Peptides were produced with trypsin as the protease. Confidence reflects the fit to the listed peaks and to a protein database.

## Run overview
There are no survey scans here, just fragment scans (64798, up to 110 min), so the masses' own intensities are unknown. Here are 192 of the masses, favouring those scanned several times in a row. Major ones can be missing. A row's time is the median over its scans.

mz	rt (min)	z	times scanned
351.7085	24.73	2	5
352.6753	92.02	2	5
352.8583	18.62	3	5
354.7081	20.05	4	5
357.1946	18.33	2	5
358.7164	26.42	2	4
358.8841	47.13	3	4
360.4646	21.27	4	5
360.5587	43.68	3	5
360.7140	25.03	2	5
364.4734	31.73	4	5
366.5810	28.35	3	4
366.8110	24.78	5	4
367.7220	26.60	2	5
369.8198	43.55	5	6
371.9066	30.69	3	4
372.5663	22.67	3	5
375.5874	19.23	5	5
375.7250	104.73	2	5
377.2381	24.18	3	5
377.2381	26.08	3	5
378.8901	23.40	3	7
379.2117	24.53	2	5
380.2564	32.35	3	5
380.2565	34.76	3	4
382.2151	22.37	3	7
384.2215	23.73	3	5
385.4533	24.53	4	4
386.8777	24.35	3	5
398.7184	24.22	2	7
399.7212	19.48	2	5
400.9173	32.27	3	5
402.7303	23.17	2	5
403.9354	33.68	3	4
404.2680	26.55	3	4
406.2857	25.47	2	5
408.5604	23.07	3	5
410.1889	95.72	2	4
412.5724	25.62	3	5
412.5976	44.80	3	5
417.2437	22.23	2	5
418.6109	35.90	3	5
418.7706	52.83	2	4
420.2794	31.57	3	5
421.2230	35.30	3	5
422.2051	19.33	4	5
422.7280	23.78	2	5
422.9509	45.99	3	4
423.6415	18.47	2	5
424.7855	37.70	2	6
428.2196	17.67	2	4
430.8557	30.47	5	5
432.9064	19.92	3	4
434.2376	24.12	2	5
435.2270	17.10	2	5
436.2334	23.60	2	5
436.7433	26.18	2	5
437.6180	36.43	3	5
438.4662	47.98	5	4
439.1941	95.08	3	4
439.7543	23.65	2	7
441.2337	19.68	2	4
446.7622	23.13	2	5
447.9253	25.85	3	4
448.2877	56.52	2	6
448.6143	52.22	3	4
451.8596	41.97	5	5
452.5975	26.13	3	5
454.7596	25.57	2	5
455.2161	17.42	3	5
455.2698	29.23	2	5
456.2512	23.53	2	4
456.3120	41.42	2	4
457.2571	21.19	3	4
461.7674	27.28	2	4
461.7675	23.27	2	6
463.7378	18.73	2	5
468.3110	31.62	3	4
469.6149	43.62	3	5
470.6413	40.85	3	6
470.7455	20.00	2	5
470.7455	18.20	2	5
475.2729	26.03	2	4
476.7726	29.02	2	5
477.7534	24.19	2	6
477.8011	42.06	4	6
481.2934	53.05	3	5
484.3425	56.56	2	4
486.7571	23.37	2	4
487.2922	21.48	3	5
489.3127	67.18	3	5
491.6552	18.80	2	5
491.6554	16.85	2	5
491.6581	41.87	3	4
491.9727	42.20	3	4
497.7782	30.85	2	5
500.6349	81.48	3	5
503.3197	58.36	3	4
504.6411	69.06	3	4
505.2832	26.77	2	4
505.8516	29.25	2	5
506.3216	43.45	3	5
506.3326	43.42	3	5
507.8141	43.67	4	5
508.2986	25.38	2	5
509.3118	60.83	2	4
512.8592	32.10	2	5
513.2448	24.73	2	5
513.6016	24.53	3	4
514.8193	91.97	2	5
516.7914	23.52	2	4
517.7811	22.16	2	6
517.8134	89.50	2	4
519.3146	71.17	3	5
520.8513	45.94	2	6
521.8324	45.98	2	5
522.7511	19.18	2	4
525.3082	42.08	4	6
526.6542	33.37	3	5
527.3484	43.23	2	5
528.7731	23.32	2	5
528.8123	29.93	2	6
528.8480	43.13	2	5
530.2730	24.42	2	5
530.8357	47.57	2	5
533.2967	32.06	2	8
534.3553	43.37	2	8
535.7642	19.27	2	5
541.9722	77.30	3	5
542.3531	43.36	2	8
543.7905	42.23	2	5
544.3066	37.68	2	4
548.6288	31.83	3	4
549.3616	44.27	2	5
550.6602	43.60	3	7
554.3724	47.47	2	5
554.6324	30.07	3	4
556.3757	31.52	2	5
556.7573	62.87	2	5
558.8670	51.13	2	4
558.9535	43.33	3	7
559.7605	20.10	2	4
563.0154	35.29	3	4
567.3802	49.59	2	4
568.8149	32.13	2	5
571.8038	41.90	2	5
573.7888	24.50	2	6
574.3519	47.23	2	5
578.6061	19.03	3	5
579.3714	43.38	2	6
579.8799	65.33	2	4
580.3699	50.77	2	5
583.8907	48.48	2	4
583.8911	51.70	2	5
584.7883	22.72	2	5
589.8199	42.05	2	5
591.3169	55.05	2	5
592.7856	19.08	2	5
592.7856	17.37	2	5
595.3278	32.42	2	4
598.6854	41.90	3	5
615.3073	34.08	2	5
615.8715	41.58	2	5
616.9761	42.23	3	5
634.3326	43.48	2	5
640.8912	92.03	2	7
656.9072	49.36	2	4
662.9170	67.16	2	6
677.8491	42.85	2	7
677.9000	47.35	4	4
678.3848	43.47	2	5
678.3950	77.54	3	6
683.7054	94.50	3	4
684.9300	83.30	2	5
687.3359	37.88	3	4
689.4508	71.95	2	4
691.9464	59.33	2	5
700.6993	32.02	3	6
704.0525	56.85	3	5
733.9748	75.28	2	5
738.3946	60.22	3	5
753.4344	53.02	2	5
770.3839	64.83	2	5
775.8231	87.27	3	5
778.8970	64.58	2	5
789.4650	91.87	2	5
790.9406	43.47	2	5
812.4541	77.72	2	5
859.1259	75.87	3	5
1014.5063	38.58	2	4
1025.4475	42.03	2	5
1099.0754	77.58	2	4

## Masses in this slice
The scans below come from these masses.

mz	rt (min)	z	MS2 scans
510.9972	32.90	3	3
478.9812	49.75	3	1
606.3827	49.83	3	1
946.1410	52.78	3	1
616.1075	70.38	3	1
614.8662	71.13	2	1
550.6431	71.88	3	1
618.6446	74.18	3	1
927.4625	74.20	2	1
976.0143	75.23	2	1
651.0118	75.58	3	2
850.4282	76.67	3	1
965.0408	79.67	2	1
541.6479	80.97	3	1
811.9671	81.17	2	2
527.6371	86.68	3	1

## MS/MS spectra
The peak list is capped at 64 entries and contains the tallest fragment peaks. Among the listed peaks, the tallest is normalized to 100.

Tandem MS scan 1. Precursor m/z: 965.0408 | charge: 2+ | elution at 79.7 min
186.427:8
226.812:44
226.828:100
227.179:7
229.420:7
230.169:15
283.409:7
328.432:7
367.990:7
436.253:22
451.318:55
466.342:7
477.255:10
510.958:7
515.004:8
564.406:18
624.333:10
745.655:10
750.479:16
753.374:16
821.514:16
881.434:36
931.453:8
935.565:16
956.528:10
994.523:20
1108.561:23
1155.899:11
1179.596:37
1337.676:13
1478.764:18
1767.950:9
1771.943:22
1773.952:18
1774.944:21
Suggested sequence: (tmtpro)-MSTEQLNAWIK(tmtpro)
Posterior probability: 99%
Also possible: n/a
Annotation: b1 at 436.25 | y1 at 451.32 | y2 at 564.41 | b3 at 624.33 | y3 at 750.48 | b4 at 753.37 | y4 at 821.51 | b5 at 881.43 | y5 at 935.57 | precursor-NH3^2 at 956.53 | b6 at 994.52 | b7 at 1108.56 | b8 at 1179.60 | b10 at 1478.76

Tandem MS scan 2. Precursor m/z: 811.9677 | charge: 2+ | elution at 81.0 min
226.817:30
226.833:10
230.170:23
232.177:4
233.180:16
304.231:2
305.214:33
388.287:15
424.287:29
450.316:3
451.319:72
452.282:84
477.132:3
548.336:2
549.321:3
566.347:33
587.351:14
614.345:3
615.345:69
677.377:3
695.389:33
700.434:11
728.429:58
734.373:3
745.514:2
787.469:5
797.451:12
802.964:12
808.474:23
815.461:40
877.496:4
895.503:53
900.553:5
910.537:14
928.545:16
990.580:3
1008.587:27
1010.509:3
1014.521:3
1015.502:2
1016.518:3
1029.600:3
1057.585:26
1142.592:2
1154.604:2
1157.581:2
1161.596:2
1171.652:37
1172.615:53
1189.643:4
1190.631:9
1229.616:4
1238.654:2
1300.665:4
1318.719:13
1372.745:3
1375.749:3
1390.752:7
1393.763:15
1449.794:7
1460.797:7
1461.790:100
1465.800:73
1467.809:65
Suggested sequence: (tmtpro)-FYLSLEDK(tmtpro)
Posterior probability: 99%
Also possible: n/a
Annotation: tag ion at 305.21 | a1 at 424.29 | y1 at 451.32 | b1 at 452.28 | y2-H2O at 548.34 | y2-NH3 at 549.32 | y2 at 566.35 | a2 at 587.35 | b2 at 615.35 | y3-H2O at 677.38 | y3 at 695.39 | a3 at 700.43 | b3 at 728.43 | a4 at 787.47 | b4-H2O at 797.45 | precursor-H2O^2 at 802.96 | y4 at 808.47 | b4 at 815.46 | y5-H2O at 877.50 | y5 at 895.50 | a5 at 900.55 | b5-H2O at 910.54 | b5 at 928.55 | y6-H2O at 990.58 | y6 at 1008.59 | b6 at 1057.59 | b7-H2O at 1154.60 | y7 at 1171.65 | b7 at 1172.62

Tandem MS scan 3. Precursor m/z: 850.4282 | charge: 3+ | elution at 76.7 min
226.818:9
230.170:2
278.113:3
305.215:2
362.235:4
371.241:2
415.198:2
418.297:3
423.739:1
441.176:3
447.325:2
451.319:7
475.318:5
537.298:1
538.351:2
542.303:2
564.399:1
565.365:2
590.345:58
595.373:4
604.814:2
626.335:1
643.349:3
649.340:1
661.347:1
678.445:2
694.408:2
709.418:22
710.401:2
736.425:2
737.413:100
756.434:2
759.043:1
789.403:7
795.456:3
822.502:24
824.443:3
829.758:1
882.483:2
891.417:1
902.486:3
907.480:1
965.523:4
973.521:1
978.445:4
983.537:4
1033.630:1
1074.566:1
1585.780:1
Suggested sequence: (tmtpro)-LFETSTPSFTYM(ox)NDGSK(tmtpro)
Posterior probability: 90%
Also possible: n/a
Annotation: tag ion at 305.22 | b1 at 418.30 | y1 at 451.32 | y2 at 538.35 | b2 at 565.37 | y3 at 595.37 | b3 at 694.41 | y4 at 710.40 | b4 at 795.46 | y5 at 824.44 | b5 at 882.48 | y6-CH4SO at 907.48 | b6-H2O at 965.52 | b6 at 983.54

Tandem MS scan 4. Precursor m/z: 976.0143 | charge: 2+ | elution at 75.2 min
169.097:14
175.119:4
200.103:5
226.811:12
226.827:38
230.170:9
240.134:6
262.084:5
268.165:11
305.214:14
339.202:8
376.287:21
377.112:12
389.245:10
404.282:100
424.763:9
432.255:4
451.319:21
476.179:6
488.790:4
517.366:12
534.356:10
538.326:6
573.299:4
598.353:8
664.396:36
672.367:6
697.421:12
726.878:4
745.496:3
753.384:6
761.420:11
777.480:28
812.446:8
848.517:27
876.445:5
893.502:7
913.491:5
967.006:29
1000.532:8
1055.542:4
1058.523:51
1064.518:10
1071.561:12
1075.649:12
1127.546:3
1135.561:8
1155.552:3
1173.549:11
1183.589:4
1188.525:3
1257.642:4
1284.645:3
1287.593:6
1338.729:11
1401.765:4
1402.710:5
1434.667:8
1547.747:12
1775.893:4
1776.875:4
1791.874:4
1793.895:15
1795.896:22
Suggested sequence: (tmtpro)-VLFNN(deam)GSGYYVGTVR
Posterior probability: 99%
Also possible: n/a
Annotation: y1 at 175.12 | tag ion at 305.21 | a1 at 376.29 | b1 at 404.28 | y4 at 432.26 | b2 at 517.37 | b5 at 893.50 | precursor-H2O^2 at 967.01 | y10 at 1058.52 | y11 at 1173.55 | b9 at 1257.64 | y12 at 1287.59 | y13 at 1434.67 | y14 at 1547.75

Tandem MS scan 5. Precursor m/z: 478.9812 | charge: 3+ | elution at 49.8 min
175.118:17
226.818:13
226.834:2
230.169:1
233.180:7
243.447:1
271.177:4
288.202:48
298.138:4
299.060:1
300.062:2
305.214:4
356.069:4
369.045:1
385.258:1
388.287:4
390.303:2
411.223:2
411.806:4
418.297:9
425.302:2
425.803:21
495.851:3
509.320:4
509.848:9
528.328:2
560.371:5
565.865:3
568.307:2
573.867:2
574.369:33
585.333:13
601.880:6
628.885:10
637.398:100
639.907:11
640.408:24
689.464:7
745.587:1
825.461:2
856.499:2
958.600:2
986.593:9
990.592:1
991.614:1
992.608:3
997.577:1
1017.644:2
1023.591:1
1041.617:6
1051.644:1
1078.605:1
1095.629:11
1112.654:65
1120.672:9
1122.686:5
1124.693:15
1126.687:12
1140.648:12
Suggested sequence: (tmtpro)-LK(tmtpro)PAEIR
Posterior probability: 95%
Also possible: n/a
Annotation: y1 at 175.12 | y2-NH3 at 271.18 | y2 at 288.20 | int(PAE) at 298.14 | tag ion at 305.21 | a1 at 390.30 | int(PAEI) at 411.22 | b1 at 418.30 | b2^2 at 425.80 | y6^2 at 509.32 | b4^2 at 509.85 | y5-NH3 at 568.31 | b5^2 at 574.37 | y5 at 585.33 | y6 at 1017.64

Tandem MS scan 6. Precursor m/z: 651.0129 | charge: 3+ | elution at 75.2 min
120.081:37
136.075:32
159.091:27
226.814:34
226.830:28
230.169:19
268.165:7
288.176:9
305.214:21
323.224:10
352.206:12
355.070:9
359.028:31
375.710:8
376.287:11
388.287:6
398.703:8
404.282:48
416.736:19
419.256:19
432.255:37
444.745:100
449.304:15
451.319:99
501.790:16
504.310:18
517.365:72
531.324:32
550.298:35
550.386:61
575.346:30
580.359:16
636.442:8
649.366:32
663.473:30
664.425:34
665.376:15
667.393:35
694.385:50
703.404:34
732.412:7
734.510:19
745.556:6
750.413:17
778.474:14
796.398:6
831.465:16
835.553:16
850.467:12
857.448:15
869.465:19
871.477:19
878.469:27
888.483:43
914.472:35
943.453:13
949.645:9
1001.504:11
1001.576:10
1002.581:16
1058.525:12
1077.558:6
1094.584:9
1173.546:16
The same neutral mass as scan 4, at another charge and at about the same time. Shared peaks include scan 4's b1, b2, y4, y10 and y11.
Suggested sequence: (tmtpro)-VLFNN(deam)GSGYYVGTVR
Posterior probability: 90%
Also possible: n/a
Annotation: Imm-F at 120.08 | Imm-Y at 136.08 | tag ion at 305.21 | a1 at 376.29 | b1 at 404.28 | y4 at 432.26 | b2 at 517.37 | y5 at 531.32 | a3 at 636.44 | y6 at 694.39 | b4 at 778.47 | y7 at 857.45 | y8 at 914.47 | y9 at 1001.50 | y10 at 1058.53 | b8-NH3 at 1077.56 | b8 at 1094.58 | y11 at 1173.55

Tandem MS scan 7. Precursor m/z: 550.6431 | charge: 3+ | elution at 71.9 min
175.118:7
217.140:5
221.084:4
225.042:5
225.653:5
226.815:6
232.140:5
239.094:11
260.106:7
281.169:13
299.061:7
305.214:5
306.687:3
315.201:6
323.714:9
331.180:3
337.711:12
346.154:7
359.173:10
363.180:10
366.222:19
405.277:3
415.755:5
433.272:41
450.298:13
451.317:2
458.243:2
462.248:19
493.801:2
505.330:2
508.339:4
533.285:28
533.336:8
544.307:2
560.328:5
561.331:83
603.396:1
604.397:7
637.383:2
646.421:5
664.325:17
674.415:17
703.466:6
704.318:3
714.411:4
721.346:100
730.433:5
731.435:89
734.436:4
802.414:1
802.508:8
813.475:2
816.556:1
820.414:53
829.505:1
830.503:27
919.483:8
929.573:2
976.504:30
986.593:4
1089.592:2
Suggested sequence: (tmtpro)-QQIGVVGMAVMGR
Posterior probability: 99%
Also possible: n/a
Annotation: y1 at 175.12 | y2 at 232.14 | int(GMA) at 260.11 | tag ion at 305.21 | y3-NH3 at 346.15 | int(VGMA) at 359.17 | y3 at 363.18 | a1 at 405.28 | b1 at 433.27 | y4 at 462.25 | y5 at 533.29 | a2 at 533.34 | b2-NH3 at 544.31 | b2 at 561.33 | a3 at 646.42 | y6 at 664.33 | b3 at 674.42 | y7-NH3 at 704.32 | b4-NH3 at 714.41 | y7 at 721.35 | b4 at 731.44 | a5 at 802.51 | b5-NH3 at 813.48 | y8 at 820.41 | b5 at 830.50 | y9 at 919.48 | b6 at 929.57 | y10 at 976.50 | b7 at 986.59 | y11 at 1089.59

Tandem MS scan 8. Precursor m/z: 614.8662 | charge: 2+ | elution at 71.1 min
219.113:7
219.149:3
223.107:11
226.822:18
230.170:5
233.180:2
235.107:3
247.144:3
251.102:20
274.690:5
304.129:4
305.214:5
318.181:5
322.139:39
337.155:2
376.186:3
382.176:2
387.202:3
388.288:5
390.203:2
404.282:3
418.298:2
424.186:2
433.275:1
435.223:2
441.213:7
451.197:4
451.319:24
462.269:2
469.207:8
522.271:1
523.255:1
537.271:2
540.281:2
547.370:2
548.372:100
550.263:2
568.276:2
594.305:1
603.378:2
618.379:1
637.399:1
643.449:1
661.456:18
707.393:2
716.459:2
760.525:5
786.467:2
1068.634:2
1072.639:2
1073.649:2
Suggested sequence: SYAFVLPK(tmtpro)
Posterior probability: 99%
Also possible: n/a
Annotation: int(AF) at 219.11 | int(FV-CO) at 219.15 | a2 at 223.11 | int(YA) at 235.11 | int(FV) at 247.14 | b2 at 251.10 | b3-H2O at 304.13 | tag ion at 305.21 | int(AFV) at 318.18 | b3 at 322.14 | int(YAF) at 382.18 | a4 at 441.21 | b4-H2O at 451.20 | y1 at 451.32 | b4 at 469.21 | a5 at 540.28 | y2 at 548.37 | b5-H2O at 550.26 | b5 at 568.28 | y3-H2O at 643.45 | y3 at 661.46 | y4 at 760.53

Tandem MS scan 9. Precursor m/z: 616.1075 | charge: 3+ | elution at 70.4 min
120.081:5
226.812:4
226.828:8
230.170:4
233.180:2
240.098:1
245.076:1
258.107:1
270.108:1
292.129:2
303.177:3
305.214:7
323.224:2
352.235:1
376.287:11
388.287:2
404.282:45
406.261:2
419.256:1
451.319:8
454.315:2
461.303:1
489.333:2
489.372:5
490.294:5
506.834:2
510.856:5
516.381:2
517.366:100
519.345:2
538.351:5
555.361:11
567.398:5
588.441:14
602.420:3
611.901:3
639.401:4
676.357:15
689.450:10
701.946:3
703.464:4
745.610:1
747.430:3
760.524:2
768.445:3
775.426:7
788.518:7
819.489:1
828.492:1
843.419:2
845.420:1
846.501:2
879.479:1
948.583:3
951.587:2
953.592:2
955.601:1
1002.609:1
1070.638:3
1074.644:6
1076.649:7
Suggested sequence: no reliable match
Several fragments fit a peptide of similar m/z: (tmtpro)-TILGVYQETSK(tmtpro) [z=3] - y1 at 451.32 | b2 at 519.35 | y2 at 538.35 | y3 at 639.40 | b4 at 689.45 | y4 at 768.45 | b5 at 788.52 | b6 at 951.59

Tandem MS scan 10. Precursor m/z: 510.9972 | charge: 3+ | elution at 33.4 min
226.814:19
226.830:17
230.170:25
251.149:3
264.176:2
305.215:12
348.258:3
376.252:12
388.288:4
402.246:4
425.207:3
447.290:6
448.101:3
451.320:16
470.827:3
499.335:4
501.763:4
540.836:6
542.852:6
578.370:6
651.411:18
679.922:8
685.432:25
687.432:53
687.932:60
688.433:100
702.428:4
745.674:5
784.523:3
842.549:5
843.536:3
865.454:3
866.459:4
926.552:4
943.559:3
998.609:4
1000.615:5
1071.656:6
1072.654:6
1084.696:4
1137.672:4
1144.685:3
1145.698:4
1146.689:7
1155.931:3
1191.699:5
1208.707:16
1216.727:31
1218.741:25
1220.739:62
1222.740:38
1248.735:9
Suggested sequence: (tmtpro)-AASGGK(tmtpro)K(tmtpro)
Posterior probability: 90%
Also possible: n/a
Annotation: tag ion at 305.22 | a1 at 348.26 | b1 at 376.25 | b2 at 447.29 | y1 at 451.32 | y3^2 at 470.83 | y4^2 at 499.34 | b6^2 at 540.84 | y5^2 at 542.85 | y6^2 at 578.37 | y5 at 1084.70

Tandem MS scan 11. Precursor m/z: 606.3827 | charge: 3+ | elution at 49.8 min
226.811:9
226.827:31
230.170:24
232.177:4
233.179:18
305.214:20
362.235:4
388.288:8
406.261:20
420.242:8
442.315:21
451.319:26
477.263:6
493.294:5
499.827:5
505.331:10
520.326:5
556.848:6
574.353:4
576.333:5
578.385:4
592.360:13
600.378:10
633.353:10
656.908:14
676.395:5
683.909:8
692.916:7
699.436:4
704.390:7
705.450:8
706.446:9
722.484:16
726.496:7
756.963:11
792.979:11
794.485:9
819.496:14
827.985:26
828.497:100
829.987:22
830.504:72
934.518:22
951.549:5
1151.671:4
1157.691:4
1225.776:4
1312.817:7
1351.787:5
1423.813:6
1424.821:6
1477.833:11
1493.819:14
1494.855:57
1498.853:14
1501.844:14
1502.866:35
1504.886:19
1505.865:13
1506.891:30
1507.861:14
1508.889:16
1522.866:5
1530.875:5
Suggested sequence: (tmtpro)-TVSLNDK(tmtpro)K(tmtpro)
Posterior probability: 99%
Also possible: n/a
Annotation: tag ion at 305.21 | b1 at 406.26 | y2^2 at 442.32 | y1 at 451.32 | y3^2 at 499.83 | b2 at 505.33 | y4^2 at 556.85 | b3-H2O at 574.35 | b3 at 592.36 | precursor-H2O^3 at 600.38 | y6^2 at 656.91 | b7^2 at 683.91 | b4 at 705.45 | y7^2 at 706.45 | b5 at 819.50 | b6 at 934.52 | y5 at 1225.78 | y6 at 1312.82

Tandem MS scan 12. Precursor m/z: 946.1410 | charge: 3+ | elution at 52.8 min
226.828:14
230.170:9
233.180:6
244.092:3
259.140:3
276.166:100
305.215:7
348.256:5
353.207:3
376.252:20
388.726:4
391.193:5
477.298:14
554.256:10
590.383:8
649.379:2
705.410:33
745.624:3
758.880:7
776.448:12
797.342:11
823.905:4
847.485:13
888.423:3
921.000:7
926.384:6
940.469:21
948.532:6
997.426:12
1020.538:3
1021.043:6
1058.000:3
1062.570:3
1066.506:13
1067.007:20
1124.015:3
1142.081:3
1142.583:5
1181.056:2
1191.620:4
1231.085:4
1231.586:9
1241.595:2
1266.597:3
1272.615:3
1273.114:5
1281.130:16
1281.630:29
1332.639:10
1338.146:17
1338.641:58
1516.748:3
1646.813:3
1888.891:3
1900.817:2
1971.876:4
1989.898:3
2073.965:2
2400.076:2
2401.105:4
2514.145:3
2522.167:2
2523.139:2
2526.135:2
Suggested sequence: (tmtpro)-ATIDAATNEESK(tmtpro)AENEYDTR
Posterior probability: 99%
Also possible: n/a
Annotation: int(NE) at 244.09 | y2-NH3 at 259.14 | y2 at 276.17 | tag ion at 305.22 | a1 at 348.26 | b1 at 376.25 | y3 at 391.19 | b2 at 477.30 | y4 at 554.26 | b3 at 590.38 | int(ESK(tmtpro)) at 649.38 | b4 at 705.41 | y10^2 at 758.88 | b5 at 776.45 | y6 at 797.34 | b6 at 847.49 | y7 at 926.38 | precursor-NH3^3 at 940.47 | b7 at 948.53 | y8 at 997.43 | b14^2 at 1020.54 | b14^2 13C at 1021.04 | y16-NH3^2 at 1058.00 | b8 at 1062.57 | y16^2 at 1066.51 | y16^2 13C at 1067.01 | y17^2 at 1124.02 | b16^2 at 1142.08 | b16^2 13C at 1142.58 | b9 at 1191.62 | y19^2 at 1231.09 | y19^2 13C at 1231.59 | b18-NH3^2 at 1272.62 | b18-NH3^2 13C at 1273.11 | b18^2 at 1281.13 | b18^2 13C at 1281.63 | y10 at 1516.75 | y13 at 1888.89

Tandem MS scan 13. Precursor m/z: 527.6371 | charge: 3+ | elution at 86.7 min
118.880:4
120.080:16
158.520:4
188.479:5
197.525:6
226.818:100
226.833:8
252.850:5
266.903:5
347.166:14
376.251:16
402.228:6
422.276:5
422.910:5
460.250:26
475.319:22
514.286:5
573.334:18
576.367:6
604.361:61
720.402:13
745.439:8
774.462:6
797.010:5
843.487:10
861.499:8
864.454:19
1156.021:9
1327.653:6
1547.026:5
Suggested sequence: (tmtpro)-AVEIGSFLLGRD
Posterior probability: 99%
Also possible: n/a
Annotation: Imm-F at 120.08 | y3 at 347.17 | b1 at 376.25 | y4 at 460.25 | b2 at 475.32 | y5 at 573.33 | a3 at 576.37 | b3 at 604.36 | y6 at 720.40 | b5 at 774.46 | b6-H2O at 843.49 | b6 at 861.50 | y8 at 864.45

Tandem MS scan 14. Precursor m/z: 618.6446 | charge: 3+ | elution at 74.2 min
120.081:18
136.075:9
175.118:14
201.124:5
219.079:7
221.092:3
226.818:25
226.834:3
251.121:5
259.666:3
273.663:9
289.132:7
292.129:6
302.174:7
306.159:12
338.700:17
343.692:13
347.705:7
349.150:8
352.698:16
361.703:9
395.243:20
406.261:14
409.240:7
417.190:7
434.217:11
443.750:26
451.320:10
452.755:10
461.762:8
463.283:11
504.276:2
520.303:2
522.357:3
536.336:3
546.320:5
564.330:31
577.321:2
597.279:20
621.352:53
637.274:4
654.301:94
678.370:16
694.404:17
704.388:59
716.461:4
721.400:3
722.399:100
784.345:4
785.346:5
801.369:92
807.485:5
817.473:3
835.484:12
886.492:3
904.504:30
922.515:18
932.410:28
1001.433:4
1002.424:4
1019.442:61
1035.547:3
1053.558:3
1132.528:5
Suggested sequence: (tmtpro)-TGTGTISMFGYQMR
Posterior probability: 99%
Also possible: n/a
Annotation: Imm-F at 120.08 | Imm-Y at 136.08 | y1 at 175.12 | int(IS) at 201.12 | int(SM) at 219.08 | int(GY) at 221.09 | y2-NH3 at 289.13 | int(YQ) at 292.13 | y2 at 306.16 | int(GYQ) at 349.15 | b1 at 406.26 | y3-NH3 at 417.19 | y3 at 434.22 | b2 at 463.28 | a3 at 536.34 | b3-H2O at 546.32 | b3 at 564.33 | y4 at 597.28 | b4 at 621.35 | y5-NH3 at 637.27 | y5 at 654.30 | a5 at 694.40 | b5-H2O at 704.39 | b5 at 722.40 | y6-NH3 at 784.35 | y6 at 801.37 | a6 at 807.49 | b6-H2O at 817.47 | b6 at 835.48 | b7-H2O at 904.50 | b7 at 922.52 | y7 at 932.41 | y8-H2O at 1001.43 | y8-NH3 at 1002.42 | y8 at 1019.44 | b8-H2O at 1035.55 | b8 at 1053.56 | y9 at 1132.53

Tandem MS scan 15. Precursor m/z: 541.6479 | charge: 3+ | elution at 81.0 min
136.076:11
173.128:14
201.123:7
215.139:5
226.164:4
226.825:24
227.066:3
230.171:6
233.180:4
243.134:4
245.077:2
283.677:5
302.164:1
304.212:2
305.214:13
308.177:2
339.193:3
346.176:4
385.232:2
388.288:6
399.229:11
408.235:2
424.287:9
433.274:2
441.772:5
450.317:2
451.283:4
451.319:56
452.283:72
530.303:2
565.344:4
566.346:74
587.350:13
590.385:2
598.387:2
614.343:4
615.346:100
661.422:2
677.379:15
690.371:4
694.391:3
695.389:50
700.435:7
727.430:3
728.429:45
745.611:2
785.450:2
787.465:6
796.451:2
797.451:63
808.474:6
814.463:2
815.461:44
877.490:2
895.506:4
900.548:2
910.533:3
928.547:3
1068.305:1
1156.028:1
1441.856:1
Same neutral mass as scan 2, at another charge and at about the same time. Shared peaks include scan 2's b3, b4, b5, y1, y2, y3, y4 and y5.
Suggested sequence: (tmtpro)-FYLSLEDK(tmtpro)
Posterior probability: 99%
Also possible: n/a
Annotation: Imm-Y at 136.08 | int(LS-CO) at 173.13 | int(LS) at 201.12 | int(LE-CO) at 215.14 | y1^2 at 226.16 | int(ED-H2O) at 227.07 | int(LE) at 243.13 | int(ED) at 245.08 | y2^2 at 283.68 | tag ion at 305.21 | y3-H2O^2 at 339.19 | a1 at 424.29 | y1 at 451.32 | b1 at 452.28 | y2 at 566.35 | a2 at 587.35 | b2 at 615.35 | y3-H2O at 677.38 | y3 at 695.39 | a3 at 700.44 | b3 at 728.43 | a4 at 787.47 | b4-H2O at 797.45 | y4 at 808.47 | b4 at 815.46 | y5-H2O at 877.49 | y5 at 895.51 | a5 at 900.55 | b5-H2O at 910.53 | b5 at 928.55

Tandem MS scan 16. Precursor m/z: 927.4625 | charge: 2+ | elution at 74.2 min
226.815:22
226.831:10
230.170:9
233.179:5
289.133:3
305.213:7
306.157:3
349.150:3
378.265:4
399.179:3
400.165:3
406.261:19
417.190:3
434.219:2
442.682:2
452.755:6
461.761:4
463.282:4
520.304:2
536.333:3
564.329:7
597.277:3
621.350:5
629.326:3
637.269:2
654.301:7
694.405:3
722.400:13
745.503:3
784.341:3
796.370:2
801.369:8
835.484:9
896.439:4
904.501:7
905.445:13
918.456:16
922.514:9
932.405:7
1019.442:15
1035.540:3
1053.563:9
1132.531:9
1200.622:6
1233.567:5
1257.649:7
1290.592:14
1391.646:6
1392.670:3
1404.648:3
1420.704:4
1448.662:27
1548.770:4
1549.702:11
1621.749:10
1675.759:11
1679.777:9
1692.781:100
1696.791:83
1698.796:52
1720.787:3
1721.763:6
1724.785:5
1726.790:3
Same neutral mass as scan 14, in a different charge state and at about the same time. Shared peaks include that scan's y2, y3, y4, y5, y6, y7, y8 and y9.
Suggested sequence: (tmtpro)-TGTGTISMFGYQMR
Posterior probability: 99%
Also possible: n/a
Annotation: y2-NH3 at 289.13 | tag ion at 305.21 | y2 at 306.16 | int(GYQ) at 349.15 | a1 at 378.27 | b1 at 406.26 | y3-NH3 at 417.19 | y3 at 434.22 | b2 at 463.28 | a3 at 536.33 | b3 at 564.33 | y4 at 597.28 | b4 at 621.35 | y5-NH3 at 637.27 | y5 at 654.30 | a5 at 694.41 | b5 at 722.40 | y6-NH3 at 784.34 | y6 at 801.37 | b6 at 835.48 | b7-H2O at 904.50 | precursor-H2O^2 at 918.46 | b7 at 922.51 | y7 at 932.41 | y8 at 1019.44 | b8-H2O at 1035.54 | b8 at 1053.56 | y9 at 1132.53 | b9 at 1200.62 | y10 at 1233.57 | b10 at 1257.65 | y11 at 1290.59 | y12 at 1391.65 | b11 at 1420.70 | y13 at 1448.66 | b12 at 1548.77

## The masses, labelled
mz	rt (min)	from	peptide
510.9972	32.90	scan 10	(tmtpro)-AASGGK(tmtpro)K(tmtpro)
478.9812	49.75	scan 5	(tmtpro)-LK(tmtpro)PAEIR
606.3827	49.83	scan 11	(tmtpro)-TVSLNDK(tmtpro)K(tmtpro)
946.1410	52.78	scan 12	(tmtpro)-ATIDAATNEESK(tmtpro)AENEYDTR
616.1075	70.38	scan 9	no label
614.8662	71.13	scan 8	SYAFVLPK(tmtpro)
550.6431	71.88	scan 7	(tmtpro)-QQIGVVGMAVMGR
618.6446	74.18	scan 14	(tmtpro)-TGTGTISMFGYQMR
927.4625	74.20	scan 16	(tmtpro)-TGTGTISMFGYQMR
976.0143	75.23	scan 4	(tmtpro)-VLFNN(deam)GSGYYVGTVR
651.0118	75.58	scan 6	(tmtpro)-VLFNN(deam)GSGYYVGTVR
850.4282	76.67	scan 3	(tmtpro)-LFETSTPSFTYM(ox)NDGSK(tmtpro)
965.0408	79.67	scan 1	(tmtpro)-MSTEQLNAWIK(tmtpro)
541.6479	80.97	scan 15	(tmtpro)-FYLSLEDK(tmtpro)
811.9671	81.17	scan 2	(tmtpro)-FYLSLEDK(tmtpro)
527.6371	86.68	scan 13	(tmtpro)-AVEIGSFLLGRD